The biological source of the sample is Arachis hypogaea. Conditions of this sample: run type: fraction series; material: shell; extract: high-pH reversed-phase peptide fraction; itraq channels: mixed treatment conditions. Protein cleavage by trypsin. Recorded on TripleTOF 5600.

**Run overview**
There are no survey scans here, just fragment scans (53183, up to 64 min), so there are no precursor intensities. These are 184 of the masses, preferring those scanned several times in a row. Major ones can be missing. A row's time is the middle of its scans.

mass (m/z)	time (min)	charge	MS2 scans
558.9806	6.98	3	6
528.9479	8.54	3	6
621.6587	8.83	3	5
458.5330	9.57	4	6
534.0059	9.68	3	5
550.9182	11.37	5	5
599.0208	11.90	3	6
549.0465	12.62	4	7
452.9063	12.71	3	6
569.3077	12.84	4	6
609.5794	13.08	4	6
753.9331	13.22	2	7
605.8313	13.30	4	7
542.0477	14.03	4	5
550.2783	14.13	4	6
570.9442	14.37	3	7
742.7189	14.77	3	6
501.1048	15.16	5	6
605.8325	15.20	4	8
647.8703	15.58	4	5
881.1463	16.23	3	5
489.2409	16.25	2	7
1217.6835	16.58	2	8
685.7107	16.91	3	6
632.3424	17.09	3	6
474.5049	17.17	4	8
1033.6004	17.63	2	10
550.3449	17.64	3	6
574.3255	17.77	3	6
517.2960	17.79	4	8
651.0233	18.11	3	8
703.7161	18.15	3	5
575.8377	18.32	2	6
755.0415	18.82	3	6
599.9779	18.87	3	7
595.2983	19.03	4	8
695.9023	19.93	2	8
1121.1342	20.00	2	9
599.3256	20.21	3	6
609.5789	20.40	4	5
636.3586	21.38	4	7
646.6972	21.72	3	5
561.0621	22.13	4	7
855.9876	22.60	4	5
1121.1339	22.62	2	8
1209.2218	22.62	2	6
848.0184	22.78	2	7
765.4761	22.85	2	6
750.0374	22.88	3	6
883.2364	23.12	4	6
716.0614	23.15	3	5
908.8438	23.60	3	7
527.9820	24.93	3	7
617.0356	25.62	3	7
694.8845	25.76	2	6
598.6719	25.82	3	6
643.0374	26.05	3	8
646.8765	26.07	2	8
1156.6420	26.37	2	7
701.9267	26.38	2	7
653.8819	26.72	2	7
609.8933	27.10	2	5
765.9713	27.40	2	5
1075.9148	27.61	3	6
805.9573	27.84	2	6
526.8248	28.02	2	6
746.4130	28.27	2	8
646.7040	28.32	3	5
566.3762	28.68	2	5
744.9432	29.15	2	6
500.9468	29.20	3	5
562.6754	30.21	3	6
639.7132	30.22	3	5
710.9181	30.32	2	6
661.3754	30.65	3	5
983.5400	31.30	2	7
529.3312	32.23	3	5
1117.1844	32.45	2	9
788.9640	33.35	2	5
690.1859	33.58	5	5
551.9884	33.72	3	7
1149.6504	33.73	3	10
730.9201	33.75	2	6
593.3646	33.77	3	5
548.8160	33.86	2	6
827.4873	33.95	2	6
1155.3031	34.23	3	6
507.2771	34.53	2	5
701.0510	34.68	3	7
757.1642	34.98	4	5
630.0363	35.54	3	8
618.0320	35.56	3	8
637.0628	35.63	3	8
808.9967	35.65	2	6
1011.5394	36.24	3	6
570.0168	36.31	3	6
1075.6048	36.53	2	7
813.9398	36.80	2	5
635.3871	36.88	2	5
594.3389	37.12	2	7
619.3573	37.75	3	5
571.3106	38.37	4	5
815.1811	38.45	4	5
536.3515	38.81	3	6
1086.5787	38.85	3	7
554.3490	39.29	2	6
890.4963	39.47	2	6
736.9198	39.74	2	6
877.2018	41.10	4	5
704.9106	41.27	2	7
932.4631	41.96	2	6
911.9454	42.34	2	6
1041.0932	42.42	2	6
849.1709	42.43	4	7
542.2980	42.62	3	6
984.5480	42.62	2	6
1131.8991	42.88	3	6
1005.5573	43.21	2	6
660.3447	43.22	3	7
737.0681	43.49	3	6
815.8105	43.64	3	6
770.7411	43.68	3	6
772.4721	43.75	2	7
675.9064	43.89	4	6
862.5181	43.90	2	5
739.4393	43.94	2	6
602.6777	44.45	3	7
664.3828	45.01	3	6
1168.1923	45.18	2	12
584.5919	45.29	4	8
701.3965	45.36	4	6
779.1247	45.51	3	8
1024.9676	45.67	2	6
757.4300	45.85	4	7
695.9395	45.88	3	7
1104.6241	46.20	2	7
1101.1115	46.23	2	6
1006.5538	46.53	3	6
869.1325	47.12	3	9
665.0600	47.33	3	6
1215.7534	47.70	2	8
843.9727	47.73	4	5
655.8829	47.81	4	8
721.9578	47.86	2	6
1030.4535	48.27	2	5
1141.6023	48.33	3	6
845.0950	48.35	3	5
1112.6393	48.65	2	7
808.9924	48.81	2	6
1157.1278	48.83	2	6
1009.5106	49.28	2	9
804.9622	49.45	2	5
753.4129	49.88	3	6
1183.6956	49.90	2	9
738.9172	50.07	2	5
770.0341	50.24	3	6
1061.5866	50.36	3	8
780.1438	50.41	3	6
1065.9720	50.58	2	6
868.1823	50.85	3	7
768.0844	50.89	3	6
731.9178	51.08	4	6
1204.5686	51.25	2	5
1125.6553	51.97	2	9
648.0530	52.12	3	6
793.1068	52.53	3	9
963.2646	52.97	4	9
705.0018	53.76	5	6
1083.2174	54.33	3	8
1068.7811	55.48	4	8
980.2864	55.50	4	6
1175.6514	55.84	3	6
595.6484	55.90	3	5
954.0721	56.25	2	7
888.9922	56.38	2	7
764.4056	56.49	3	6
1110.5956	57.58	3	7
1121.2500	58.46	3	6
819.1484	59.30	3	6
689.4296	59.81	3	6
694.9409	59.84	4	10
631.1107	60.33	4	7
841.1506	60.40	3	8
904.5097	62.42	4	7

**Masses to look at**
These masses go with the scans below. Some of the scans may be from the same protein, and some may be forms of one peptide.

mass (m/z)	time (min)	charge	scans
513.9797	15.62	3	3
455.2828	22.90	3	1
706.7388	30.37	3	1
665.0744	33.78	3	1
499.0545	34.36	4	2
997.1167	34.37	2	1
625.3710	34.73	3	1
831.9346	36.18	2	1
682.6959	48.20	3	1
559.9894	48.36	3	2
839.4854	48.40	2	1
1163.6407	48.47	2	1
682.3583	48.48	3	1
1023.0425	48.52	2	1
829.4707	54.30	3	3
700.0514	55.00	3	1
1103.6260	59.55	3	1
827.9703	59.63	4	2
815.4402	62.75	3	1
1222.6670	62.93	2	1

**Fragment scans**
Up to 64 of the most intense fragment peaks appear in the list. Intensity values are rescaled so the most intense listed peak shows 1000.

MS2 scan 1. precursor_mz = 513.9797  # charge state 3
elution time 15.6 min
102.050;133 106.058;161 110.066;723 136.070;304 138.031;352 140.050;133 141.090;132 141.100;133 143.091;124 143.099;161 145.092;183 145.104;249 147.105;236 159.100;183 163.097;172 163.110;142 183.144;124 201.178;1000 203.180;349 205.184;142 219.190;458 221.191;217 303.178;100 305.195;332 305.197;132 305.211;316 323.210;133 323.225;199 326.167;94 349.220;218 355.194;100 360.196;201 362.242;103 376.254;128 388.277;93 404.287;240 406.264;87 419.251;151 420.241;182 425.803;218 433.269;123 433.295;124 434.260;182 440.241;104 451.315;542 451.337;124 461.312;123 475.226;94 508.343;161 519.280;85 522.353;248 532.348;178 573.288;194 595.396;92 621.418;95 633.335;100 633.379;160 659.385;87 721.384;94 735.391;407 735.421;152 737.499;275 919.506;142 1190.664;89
Likeliest peptide: [+304.2054]-VESDLAVAK[+304.2054] (65%)
Peak assignments:
* 305.211 = whole tag
* 404.287 = b1
* 451.315 = y1
* 522.353 = y2
* 621.418 = y3
* 735.391 = b4
* 919.506 = b6

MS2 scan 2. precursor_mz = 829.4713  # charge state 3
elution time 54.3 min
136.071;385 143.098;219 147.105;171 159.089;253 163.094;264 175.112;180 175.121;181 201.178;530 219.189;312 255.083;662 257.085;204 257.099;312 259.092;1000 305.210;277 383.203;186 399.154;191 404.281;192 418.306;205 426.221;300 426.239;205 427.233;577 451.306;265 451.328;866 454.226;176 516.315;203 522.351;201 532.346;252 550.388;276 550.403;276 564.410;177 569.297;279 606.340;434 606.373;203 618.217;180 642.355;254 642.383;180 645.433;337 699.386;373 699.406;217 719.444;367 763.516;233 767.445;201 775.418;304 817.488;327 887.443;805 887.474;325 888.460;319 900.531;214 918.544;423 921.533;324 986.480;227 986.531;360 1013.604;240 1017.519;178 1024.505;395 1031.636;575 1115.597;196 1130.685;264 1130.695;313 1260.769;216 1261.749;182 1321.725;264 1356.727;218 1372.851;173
Likeliest peptide: [+304.2054]-NLLGDTIVEIQVGMGPAGELR (90%)
Peak assignments:
* 175.121 = y1
* 532.346 = b2
* 642.355 = y6
* 645.433 = b3
* 699.386 = y7
* 817.488 = b5
* 887.443 = y9
* 900.531 = b6-H2O
* 918.544 = b6
* 986.531 = y10
* 1013.604 = b7-H2O
* 1130.685 = b8
* 1356.727 = y13

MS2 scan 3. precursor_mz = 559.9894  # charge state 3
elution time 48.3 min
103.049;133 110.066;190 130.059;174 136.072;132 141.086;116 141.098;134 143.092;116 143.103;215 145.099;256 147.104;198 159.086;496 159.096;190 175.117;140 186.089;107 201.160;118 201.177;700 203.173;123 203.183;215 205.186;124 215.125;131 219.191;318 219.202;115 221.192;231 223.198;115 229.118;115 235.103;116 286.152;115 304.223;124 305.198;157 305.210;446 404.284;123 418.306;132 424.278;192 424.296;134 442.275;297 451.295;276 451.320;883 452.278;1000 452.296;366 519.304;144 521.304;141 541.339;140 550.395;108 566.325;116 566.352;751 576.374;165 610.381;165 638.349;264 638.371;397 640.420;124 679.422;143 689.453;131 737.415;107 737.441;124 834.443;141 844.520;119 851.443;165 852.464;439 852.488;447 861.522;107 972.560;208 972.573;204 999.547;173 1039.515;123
Likeliest peptide: [+304.2054]-FWVDFIDK[+304.2054] (99%)
Peak assignments:
* 159.096 = imm(W)
* 424.278 = a1
* 451.320 = y1
* 452.278 = b1
* 566.352 = y2
* 610.381 = a2
* 638.371 = b2
* 679.422 = y3
* 737.441 = b3
* 834.443 = b4-H2O
* 852.464 = b4
* 999.547 = b5

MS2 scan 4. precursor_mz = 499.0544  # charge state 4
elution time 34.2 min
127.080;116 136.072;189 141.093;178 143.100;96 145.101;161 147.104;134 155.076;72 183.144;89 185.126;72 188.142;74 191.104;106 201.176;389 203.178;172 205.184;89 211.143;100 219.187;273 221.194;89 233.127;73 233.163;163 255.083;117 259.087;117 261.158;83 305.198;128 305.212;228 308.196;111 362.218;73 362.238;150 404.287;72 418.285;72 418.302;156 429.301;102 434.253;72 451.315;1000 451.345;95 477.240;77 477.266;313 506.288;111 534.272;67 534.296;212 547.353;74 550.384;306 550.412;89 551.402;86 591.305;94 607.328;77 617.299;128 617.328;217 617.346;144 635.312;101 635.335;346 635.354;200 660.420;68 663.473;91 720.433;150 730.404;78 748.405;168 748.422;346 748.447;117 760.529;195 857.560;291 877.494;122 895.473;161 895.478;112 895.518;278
Likeliest peptide: [+304.2054]-GN[+0.9840]GTIFLAGPPLVK[+304.2054] (98%)
Peak assignments:
* 305.212 = whole tag
* 308.196 = int(PPL)
* 362.238 = b1
* 451.315 = y1
* 477.266 = b2
* 506.288 = a3
* 534.272 = b3
* 550.384 = y2
* 617.328 = b4-H2O
* 635.335 = b4
* 663.473 = y3
* 730.404 = b5-H2O
* 748.422 = b5
* 760.529 = y4
* 857.560 = y5
* 895.478 = b6

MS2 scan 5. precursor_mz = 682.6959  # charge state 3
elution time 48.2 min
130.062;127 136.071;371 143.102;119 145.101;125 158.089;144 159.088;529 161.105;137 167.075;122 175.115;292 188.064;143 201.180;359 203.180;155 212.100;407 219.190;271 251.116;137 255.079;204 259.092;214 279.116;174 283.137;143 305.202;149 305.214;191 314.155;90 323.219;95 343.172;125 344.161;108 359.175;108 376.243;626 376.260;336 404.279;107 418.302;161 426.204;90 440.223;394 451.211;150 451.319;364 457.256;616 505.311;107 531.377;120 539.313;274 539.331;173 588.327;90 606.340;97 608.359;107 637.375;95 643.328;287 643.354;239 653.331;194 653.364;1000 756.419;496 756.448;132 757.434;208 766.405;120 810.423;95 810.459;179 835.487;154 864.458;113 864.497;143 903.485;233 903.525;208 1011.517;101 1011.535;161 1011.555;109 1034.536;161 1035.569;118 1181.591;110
Likeliest peptide: [+304.2054]-AYNPNFMFLWPNAR via the M+1 peak (99%)
Peak assignments:
* 305.214 = whole tag
* 343.172 = y3-NH3
* 359.175 = int(PNF)
* 376.243 = b1
* 440.223 = y4-NH3
* 457.256 = y4
* 539.313 = b2
* 643.328 = y5
* 653.364 = b3
* 756.419 = y6
* 864.458 = b5
* 903.485 = y7
* 1011.517 = b6
* 1034.536 = y8
* 1181.591 = y9

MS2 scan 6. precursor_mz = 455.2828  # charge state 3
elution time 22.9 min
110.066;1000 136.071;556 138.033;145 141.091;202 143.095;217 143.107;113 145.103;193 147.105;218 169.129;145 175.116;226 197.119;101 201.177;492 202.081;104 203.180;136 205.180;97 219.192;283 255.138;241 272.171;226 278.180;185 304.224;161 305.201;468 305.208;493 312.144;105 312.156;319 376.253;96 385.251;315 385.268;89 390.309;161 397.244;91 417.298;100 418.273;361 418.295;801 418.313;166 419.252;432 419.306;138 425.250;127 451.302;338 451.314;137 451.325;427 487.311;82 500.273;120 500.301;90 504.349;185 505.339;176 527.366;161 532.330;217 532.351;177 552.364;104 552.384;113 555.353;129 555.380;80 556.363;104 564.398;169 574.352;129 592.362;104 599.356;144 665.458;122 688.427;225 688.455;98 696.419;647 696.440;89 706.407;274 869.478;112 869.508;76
Likeliest peptide: [+304.2054]-LHIPVDLPR (99%)
Peak assignments:
* 175.116 = y1
* 272.171 = y2
* 278.180 = b2^2+
* 385.251 = y3
* 390.309 = a1
* 418.295 = b1
* 500.273 = y4
* 527.366 = a2
* 555.353 = b2
* 599.356 = y5

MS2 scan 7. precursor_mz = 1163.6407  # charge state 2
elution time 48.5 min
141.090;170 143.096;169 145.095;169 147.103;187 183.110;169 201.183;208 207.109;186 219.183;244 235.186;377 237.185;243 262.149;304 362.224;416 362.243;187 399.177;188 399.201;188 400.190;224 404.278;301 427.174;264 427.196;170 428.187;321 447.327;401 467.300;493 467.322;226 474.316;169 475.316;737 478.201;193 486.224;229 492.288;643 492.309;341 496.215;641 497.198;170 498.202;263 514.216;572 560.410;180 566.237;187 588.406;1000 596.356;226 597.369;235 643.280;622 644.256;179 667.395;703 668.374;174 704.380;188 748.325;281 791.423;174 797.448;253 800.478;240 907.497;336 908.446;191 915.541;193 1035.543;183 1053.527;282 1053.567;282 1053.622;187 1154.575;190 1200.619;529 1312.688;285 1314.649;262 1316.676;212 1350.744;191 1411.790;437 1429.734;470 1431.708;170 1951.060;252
Likeliest peptide: [+304.2054]-GILPDDVASYSLSPDGLFR (90%)
Peak assignments:
* 447.327 = a2
* 475.316 = b2
* 492.288 = y4
* 560.410 = a3
* 588.406 = b3
* 704.380 = y6
* 800.478 = b5
* 1154.575 = y10

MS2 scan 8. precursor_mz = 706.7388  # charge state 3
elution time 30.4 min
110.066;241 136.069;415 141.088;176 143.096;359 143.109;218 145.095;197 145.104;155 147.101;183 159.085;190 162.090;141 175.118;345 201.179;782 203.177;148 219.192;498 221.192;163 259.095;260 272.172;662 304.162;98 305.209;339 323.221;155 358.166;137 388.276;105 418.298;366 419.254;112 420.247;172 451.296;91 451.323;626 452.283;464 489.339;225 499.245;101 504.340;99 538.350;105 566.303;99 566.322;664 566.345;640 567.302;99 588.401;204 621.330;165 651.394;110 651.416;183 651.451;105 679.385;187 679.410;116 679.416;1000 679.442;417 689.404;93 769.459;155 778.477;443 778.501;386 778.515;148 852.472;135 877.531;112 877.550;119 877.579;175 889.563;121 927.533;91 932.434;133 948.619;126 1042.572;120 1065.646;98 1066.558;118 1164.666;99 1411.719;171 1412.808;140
Likeliest peptide: [+304.2054]-FNLVVAQDGTGNFK[+304.2054] (99%)
Peak assignments:
* 451.323 = y1
* 452.283 = b1
* 566.322 = b2
* 621.330 = y9^2+
* 651.416 = a3
* 679.410 = b3
* 769.459 = y4
* 778.477 = b4
* 852.472 = y5-H2O
* 877.550 = b5
* 927.533 = y6
* 1042.572 = y7

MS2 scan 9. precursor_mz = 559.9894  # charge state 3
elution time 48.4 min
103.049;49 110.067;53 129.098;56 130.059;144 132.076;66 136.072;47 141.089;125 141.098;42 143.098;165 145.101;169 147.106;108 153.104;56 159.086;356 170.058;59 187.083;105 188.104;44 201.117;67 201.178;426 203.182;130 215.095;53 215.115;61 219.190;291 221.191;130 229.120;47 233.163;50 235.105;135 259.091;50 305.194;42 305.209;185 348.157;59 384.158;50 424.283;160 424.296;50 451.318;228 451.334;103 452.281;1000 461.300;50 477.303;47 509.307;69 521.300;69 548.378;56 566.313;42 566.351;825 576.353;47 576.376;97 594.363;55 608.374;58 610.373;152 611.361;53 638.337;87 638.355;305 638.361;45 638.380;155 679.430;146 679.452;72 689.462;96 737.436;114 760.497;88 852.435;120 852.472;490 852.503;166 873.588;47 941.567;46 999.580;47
The same precursor as scan 3 and at about the same time. The peaks in common include that scan's b1, b2, b3, y1, y2 and y3.
Likeliest peptide: [+304.2054]-FWVDFIDK[+304.2054] (99%)
Peak assignments:
* 424.283 = a1
* 451.318 = y1
* 452.281 = b1
* 566.351 = y2
* 638.361 = b2
* 679.430 = y3
* 737.436 = b3

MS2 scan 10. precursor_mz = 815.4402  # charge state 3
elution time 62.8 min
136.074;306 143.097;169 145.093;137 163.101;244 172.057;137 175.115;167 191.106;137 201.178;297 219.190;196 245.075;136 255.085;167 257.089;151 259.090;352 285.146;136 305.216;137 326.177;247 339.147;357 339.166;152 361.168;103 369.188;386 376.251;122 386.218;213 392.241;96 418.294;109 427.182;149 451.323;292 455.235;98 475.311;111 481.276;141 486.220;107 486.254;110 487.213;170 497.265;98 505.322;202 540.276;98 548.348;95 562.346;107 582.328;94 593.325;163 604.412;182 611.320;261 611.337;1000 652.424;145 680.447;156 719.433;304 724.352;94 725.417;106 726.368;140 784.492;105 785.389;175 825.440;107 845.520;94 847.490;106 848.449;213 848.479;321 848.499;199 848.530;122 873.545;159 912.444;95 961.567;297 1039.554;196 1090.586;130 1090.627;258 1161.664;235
Likeliest peptide: [+304.2054]-SIVDELEAMLDVVDPQPGGR (90%)
Peak assignments:
* 369.188 = y4-NH3
* 386.218 = y4
* 392.241 = b1
* 505.322 = b2
* 611.320 = y6
* 719.433 = b4
* 848.479 = b5
* 912.444 = y17-NH3^2+
* 961.567 = b6
* 1090.586 = b7

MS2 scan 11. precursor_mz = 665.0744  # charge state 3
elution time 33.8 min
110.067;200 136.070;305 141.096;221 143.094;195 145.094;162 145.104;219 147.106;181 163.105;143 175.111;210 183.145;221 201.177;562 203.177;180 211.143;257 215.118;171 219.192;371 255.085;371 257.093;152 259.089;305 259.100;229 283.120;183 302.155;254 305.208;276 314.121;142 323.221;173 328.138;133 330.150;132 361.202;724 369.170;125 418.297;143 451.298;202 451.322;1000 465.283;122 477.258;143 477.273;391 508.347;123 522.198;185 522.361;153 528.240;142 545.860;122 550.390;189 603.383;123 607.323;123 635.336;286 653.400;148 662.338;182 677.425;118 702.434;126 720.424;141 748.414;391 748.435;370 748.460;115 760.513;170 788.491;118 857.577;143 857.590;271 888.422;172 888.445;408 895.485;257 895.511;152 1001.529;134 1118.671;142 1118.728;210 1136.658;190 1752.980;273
The same neutral mass as scan 4, in a different charge state and at about the same time. Shared peaks include scan 4's b2, b4, b5, b6, y1, y2, y4 and y5.
Likeliest peptide: [+304.2054]-GN[+0.9840]GTIFLAGPPLVK[+304.2054] (98%)
Peak assignments:
* 451.322 = y1
* 477.258 = b2
* 550.390 = y2
* 635.336 = b4
* 720.424 = a5
* 748.414 = b5
* 760.513 = y4
* 857.577 = y5
* 895.485 = b6

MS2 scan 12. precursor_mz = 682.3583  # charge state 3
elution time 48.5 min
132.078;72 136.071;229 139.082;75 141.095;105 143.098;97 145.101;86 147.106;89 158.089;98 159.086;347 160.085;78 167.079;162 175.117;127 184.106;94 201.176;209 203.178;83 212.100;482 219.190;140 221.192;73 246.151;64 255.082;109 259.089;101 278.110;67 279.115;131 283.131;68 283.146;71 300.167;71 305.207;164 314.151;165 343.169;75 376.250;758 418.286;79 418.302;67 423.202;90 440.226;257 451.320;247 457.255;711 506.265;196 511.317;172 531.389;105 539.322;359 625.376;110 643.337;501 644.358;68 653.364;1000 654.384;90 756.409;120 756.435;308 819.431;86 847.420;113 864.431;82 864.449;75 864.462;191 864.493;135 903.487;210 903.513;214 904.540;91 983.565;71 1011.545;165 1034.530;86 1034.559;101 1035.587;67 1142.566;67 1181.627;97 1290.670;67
Likeliest peptide: [+304.2054]-AYNPNFMFLWPNAR (99%)
Peak assignments:
* 158.089 = y1-NH3
* 175.117 = y1
* 343.169 = y3-NH3
* 376.250 = b1
* 440.226 = y4-NH3
* 457.255 = y4
* 511.317 = a2
* 539.322 = b2
* 643.337 = y5
* 653.364 = b3
* 756.409 = y6
* 847.420 = b5-NH3
* 864.449 = b5
* 903.487 = y7
* 1034.530 = y8
* 1142.566 = b7

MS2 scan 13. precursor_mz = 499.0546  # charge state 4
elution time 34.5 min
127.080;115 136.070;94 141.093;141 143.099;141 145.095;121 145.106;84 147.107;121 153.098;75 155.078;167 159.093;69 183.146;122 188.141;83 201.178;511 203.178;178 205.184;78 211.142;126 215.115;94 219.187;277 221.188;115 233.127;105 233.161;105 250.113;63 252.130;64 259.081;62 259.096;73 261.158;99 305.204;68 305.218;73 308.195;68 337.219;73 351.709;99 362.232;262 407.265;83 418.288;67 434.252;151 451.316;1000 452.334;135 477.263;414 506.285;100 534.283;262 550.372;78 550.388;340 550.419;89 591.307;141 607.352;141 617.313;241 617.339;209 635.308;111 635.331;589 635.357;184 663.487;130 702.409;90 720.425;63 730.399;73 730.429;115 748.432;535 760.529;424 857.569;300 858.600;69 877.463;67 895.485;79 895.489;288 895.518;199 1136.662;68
Same precursor as scan 4 and at about the same time. Recurring here: that scan's b2, b3, b4, b6, y1, y2, y4 and y5.
Likeliest peptide: [+304.2054]-GN[+0.9840]GTIFLAGPPLVK[+304.2054] (99%)
Peak assignments:
* 308.195 = int(PPL)
* 362.232 = b1
* 407.265 = int(PPLV)
* 451.316 = y1
* 477.263 = b2
* 506.285 = a3
* 534.283 = b3
* 550.388 = y2
* 617.313 = b4-H2O
* 635.331 = b4
* 730.399 = b5-H2O
* 760.529 = y4
* 857.569 = y5
* 877.463 = b6-H2O
* 895.485 = b6

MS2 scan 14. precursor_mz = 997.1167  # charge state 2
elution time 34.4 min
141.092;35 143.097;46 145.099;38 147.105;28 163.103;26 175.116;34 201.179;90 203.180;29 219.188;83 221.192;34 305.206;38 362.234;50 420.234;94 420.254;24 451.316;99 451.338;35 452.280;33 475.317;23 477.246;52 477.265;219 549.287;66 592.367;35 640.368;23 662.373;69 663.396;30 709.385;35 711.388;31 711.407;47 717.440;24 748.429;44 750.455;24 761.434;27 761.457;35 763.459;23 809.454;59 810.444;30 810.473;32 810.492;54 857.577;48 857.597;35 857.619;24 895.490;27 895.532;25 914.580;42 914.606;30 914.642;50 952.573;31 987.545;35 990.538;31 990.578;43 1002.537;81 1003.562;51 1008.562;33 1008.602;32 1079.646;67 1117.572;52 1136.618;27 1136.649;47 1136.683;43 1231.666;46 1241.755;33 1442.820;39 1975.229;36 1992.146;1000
The same neutral mass as scan 11, at another charge. The peaks in common include that scan's b2, b5, b6, y1 and y5.
Likeliest peptide: [+304.2054]-GN[+0.9840]GTIFLAGPPLVK[+304.2054] (99%)
Peak assignments:
* 362.234 = b1
* 451.316 = y1
* 477.265 = b2
* 748.429 = b5
* 750.455 = y12-NH3^2+
* 857.577 = y5
* 895.490 = b6
* 914.606 = y6
* 990.538 = b7-H2O
* 1008.562 = b7
* 1136.618 = b9

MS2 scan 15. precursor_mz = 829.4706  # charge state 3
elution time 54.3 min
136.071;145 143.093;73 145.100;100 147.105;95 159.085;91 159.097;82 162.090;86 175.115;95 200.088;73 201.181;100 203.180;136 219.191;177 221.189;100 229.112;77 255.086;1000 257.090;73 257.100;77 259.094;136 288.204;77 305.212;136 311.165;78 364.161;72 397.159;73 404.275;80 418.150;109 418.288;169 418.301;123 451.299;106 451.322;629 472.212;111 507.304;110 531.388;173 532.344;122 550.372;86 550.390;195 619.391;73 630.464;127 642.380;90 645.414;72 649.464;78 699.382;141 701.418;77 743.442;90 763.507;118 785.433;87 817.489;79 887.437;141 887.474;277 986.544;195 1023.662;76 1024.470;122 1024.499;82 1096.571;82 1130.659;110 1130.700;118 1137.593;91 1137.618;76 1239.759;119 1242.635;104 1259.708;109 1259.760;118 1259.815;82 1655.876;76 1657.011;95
The same precursor as scan 2 and at about the same time. The peaks in common include scan 2's b2, y7 and y9.
Likeliest peptide: [+304.2054]-NLLGDTIVEIQVGMGPAGELR (90%)
Peak assignments:
* 288.204 = y2
* 305.212 = whole tag
* 532.344 = b2
* 645.414 = b3
* 699.382 = y7
* 887.437 = y9
* 1096.571 = y11-H2O
* 1130.659 = b8
* 1259.708 = b9

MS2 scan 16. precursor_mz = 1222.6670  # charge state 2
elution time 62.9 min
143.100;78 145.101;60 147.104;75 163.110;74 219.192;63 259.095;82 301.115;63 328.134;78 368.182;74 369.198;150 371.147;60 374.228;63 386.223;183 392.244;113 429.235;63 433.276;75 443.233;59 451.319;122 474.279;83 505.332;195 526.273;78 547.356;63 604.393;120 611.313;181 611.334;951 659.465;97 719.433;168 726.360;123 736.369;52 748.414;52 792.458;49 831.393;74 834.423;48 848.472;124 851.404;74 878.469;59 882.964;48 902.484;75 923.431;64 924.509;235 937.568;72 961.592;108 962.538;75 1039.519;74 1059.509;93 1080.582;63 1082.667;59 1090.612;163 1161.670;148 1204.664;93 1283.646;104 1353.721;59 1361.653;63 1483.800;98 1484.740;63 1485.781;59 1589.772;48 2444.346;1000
The same neutral mass as scan 10, at another charge and at about the same time. Recurring here: scan 10's b1, b2, b4, b5, y4 and y6.
Likeliest peptide: [+304.2054]-SIVDELEAMLDVVDPQPGGR (99%)
Peak assignments:
* 386.223 = y4
* 392.244 = b1
* 505.332 = b2
* 604.393 = b3
* 611.334 = y6
* 719.433 = b4
* 726.360 = y7
* 848.472 = b5
* 924.509 = y9
* 1039.519 = y10
* 1090.612 = b7
* 1283.646 = y12

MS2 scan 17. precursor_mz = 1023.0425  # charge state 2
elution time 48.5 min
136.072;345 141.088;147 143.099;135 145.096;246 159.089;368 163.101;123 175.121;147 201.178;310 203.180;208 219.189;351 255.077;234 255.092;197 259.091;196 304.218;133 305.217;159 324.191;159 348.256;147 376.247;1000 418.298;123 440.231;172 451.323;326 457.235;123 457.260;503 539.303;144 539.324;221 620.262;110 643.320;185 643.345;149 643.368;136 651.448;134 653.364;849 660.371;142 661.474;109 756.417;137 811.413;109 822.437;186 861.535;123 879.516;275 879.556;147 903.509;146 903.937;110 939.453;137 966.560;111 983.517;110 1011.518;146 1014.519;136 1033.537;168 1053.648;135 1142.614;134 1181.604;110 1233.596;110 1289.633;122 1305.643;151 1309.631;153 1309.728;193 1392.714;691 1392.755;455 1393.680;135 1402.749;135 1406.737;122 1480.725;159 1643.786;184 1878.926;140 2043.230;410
Same neutral mass as scan 12, at another charge and at about the same time. The peaks in common include scan 12's b1, b3, y1, y4 and y6.
Likeliest peptide: [+304.2054]-AYNPNFMFLWPNAR (99%)
Peak assignments:
* 159.089 = imm(W)
* 175.121 = y1
* 348.256 = a1
* 376.247 = b1
* 440.231 = y4-NH3
* 457.260 = y4
* 539.303 = b2
* 643.320 = y5
* 653.364 = b3
* 756.417 = y6
* 1011.518 = b6
* 1014.519 = precursor-NH3^2+
* 1181.604 = y9
* 1289.633 = b8
* 1392.714 = y11

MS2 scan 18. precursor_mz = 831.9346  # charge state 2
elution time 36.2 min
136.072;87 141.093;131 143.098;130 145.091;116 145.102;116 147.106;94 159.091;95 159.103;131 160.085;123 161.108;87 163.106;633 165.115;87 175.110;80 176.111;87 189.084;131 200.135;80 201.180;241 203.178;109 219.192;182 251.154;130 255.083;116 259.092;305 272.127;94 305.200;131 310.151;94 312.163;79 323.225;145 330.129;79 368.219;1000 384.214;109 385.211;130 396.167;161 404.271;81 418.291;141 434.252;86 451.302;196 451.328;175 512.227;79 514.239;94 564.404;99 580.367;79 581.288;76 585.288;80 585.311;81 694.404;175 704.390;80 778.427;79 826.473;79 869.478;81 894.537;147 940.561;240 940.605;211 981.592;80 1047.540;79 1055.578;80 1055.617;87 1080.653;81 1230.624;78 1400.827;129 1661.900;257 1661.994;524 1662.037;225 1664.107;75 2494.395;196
Likeliest peptide: unassigned

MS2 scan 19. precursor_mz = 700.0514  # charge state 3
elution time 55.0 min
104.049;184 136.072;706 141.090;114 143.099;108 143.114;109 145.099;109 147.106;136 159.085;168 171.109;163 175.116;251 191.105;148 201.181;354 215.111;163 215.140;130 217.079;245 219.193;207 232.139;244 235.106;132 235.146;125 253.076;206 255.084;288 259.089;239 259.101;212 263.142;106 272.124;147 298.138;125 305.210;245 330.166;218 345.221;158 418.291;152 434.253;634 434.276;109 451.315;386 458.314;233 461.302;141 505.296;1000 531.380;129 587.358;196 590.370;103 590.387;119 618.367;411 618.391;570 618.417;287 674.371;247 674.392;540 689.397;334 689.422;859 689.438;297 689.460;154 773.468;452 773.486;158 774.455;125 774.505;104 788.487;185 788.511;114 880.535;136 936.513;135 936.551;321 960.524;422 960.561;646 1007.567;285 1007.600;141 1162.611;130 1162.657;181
Likeliest peptide: [+304.2054]-EALAVGDMAYVSELLGR (99%)
Peak assignments:
* 175.116 = y1
* 215.111 = y2-NH3
* 232.139 = y2
* 272.124 = int(VGD)
* 330.166 = int(SEL)
* 345.221 = y3
* 434.253 = b1
* 458.314 = y4
* 505.296 = b2
* 587.358 = y5
* 590.387 = a3
* 618.367 = b3
* 674.392 = y6
* 689.422 = b4
* 788.487 = b5
* 936.513 = y8
* 960.524 = b7
* 1007.567 = y9
* 1162.611 = b9

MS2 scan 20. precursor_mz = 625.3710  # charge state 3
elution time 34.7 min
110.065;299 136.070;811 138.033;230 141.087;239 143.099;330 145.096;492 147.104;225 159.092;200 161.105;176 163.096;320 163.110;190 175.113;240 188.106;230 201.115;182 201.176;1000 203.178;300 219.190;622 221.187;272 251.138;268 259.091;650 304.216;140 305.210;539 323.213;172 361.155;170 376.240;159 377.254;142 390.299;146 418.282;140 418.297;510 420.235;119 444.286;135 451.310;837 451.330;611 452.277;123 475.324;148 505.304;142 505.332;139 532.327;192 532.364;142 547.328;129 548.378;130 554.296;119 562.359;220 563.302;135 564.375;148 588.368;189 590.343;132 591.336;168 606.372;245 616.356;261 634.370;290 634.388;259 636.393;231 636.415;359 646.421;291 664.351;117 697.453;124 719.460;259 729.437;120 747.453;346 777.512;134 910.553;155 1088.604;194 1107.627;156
Likeliest peptide: [+304.2054]-LESIYNTIGQK[+304.2054] (99%)
Peak assignments:
* 305.210 = whole tag
* 390.299 = a1
* 418.297 = b1
* 451.310 = y1
* 562.359 = y2-NH3
* 606.372 = a3
* 616.356 = b3-H2O
* 634.370 = b3
* 636.393 = y3
* 719.460 = a4
* 729.437 = b4-H2O
* 747.453 = b4

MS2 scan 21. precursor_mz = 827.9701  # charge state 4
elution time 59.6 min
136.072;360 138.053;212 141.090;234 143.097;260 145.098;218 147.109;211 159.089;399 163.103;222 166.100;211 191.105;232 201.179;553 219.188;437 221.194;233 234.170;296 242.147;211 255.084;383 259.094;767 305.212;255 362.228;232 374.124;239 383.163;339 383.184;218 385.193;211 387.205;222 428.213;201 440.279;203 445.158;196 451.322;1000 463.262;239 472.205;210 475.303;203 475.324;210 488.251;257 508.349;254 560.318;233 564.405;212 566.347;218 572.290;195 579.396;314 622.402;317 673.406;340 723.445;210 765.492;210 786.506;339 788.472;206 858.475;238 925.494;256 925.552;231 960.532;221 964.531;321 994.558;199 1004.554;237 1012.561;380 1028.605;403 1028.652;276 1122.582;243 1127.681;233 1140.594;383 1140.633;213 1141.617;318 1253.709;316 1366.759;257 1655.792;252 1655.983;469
Likeliest peptide: [+304.2054]-GLFTSDSQLLVNSVTNSLVNQLLQGSLR via the M+1 peak (60%); or [+304.2054]-GLFTSDSQLLVN[+0.9840]SVTNSLVNQLLQGSLR (15%); or [+304.2054]-GLFTSDSQLLVNSVTN[+0.9840]SLVNQLLQGSLR (15%)
Deamidation and a 13C precursor both add about 1 Da.
Peak assignments (top candidate):
* 362.228 = b1
* 475.324 = b2
* 560.318 = y5
* 622.402 = b3
* 673.406 = y6
* 723.445 = b4
* 786.506 = y7
* 925.494 = b6
* 1028.605 = y9
* 1122.582 = b8-H2O
* 1127.681 = y10
* 1140.594 = b8
* 1366.759 = b10

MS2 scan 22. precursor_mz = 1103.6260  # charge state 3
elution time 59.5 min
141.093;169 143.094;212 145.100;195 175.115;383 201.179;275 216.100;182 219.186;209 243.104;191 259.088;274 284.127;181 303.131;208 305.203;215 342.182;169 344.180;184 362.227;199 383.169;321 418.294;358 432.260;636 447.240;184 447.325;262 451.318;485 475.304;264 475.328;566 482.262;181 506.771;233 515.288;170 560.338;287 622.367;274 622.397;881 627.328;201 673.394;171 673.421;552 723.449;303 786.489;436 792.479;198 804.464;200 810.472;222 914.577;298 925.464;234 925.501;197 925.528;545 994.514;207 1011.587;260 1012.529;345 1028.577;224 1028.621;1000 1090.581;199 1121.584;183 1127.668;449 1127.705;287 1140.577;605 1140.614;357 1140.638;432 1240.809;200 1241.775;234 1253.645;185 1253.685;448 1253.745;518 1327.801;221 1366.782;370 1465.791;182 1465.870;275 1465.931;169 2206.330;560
Likeliest peptide: [+304.2054]-GLFTSDSQLLVNSVTNSLVNQLLQGSLR via the M+1 peak (60%); or [+304.2054]-GLFTSDSQLLVNSVTN[+0.9840]SLVNQLLQGSLR (15%); or [+304.2054]-GLFTSDSQLLVN[+0.9840]SVTNSLVNQLLQGSLR (15%)
Deamidation and a 13C precursor both add about 1 Da.
Peak assignments (top candidate):
* 303.131 = int(TNS)
* 342.182 = int(VNQ)
* 432.260 = y4
* 447.325 = a2
* 475.328 = b2
* 622.397 = b3
* 673.394 = y6
* 723.449 = b4
* 786.489 = y7
* 810.472 = b5
* 925.501 = b6
* 994.514 = b7-H2O
* 1012.529 = b7
* 1028.577 = y9
* 1127.668 = y10
* 1140.577 = b8
* 1253.685 = b9
* 1327.801 = y12
* 1366.782 = b10

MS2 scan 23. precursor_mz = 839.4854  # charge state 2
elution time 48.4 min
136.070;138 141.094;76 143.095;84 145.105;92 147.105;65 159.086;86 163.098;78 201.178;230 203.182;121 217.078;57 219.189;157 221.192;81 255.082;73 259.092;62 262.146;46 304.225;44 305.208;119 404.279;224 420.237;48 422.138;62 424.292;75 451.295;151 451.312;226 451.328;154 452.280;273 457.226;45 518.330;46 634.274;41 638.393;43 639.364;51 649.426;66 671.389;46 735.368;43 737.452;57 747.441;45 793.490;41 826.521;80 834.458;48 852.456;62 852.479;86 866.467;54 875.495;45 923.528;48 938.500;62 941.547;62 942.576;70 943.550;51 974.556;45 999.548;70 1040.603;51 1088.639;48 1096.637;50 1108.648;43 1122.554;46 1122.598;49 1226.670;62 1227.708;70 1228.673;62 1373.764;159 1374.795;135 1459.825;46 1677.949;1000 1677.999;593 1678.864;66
The same neutral mass as scan 3, at another charge and at about the same time. Recurring here: that scan's b1, b4 and y1.
Likeliest peptide: [+304.2054]-FWVDFIDK[+304.2054] (90%)
Peak assignments:
* 451.312 = y1
* 452.280 = b1
* 852.456 = b4
* 1040.603 = y6
* 1226.670 = y7
* 1677.949 = precursor

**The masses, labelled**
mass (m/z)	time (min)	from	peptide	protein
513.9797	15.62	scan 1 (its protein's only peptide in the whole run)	[+304.2054]-VESDLAVAK[+304.2054] (uncertain)	WD repeat-containing protein 75 second beta-propeller domain-containing protein (A0A445ENU1), if the peptide is right (rests on one peptide)
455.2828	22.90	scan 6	[+304.2054]-LHIPVDLPR	DYW domain-containing protein (A0A445AAW1)
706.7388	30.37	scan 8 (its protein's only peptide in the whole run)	[+304.2054]-FNLVVAQDGTGNFK[+304.2054]	Pectinesterase (A0A444YIK7) (rests on one peptide)
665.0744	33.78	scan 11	[+304.2054]-GN[+0.9840]GTIFLAGPPLVK[+304.2054]	methylcrotonoyl-CoA carboxylase (A0A444X3D6)
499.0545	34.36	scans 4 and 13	[+304.2054]-GN[+0.9840]GTIFLAGPPLVK[+304.2054]	methylcrotonoyl-CoA carboxylase (A0A444X3D6)
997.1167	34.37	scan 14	[+304.2054]-GN[+0.9840]GTIFLAGPPLVK[+304.2054]	methylcrotonoyl-CoA carboxylase (A0A444X3D6)
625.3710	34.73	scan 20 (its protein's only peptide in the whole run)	[+304.2054]-LESIYNTIGQK[+304.2054]	Protein kinase domain-containing protein (A0A444WWY7) (rests on one peptide)
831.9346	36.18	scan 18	unknown	-
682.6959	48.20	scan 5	[+304.2054]-AYNPNFMFLWPNAR via the M+1 peak	methylcrotonoyl-CoA carboxylase (A0A444X3D6)
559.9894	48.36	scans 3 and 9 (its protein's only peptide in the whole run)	[+304.2054]-FWVDFIDK[+304.2054]	Glutathione S-transferase (A0A444Y2L1) (rests on one peptide)
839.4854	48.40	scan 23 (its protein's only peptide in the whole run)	[+304.2054]-FWVDFIDK[+304.2054]	Glutathione S-transferase (A0A444Y2L1) (rests on one peptide)
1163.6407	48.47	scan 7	[+304.2054]-GILPDDVASYSLSPDGLFR	DYW domain-containing protein (A0A445AAW1)
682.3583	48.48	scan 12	[+304.2054]-AYNPNFMFLWPNAR	methylcrotonoyl-CoA carboxylase (A0A444X3D6)
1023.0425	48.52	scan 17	[+304.2054]-AYNPNFMFLWPNAR	methylcrotonoyl-CoA carboxylase (A0A444X3D6)
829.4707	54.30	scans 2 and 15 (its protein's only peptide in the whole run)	[+304.2054]-NLLGDTIVEIQVGMGPAGELR	Beta-amylase (A0A445D153) (rests on one peptide)
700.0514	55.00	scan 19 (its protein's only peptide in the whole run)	[+304.2054]-EALAVGDMAYVSELLGR	FAD synthase (A0A445BE32) (rests on one peptide)
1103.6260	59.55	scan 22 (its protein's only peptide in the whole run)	[+304.2054]-GLFTSDSQLLVNSVTNSLVNQLLQGSLR via the M+1 peak (uncertain)	Peroxidase (A0A444Y6R0) (rests on one peptide)
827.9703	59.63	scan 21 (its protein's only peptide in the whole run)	[+304.2054]-GLFTSDSQLLVNSVTNSLVNQLLQGSLR via the M+1 peak (uncertain)	Peroxidase (A0A444Y6R0) (rests on one peptide)
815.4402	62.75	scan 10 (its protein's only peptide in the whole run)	[+304.2054]-SIVDELEAMLDVVDPQPGGR	BAG domain-containing protein (A0A445A6Q1) (rests on one peptide)
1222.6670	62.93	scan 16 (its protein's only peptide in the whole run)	[+304.2054]-SIVDELEAMLDVVDPQPGGR	BAG domain-containing protein (A0A445A6Q1) (rests on one peptide)

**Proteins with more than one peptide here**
- Scans 4, 5, 11, 12, 13, 14 and 17: 2 peptides of methylcrotonoyl-CoA carboxylase (Ahy_B10g103347, A0A444X3D6). These scans cover residues 251-264 and 488-501 of its 595 residues.
- Scans 6 and 7: 2 peptides of DYW domain-containing protein (Ahy_B03g068807, A0A445AAW1). These scans cover residues 43-61 and 675-683 of its 1043 residues.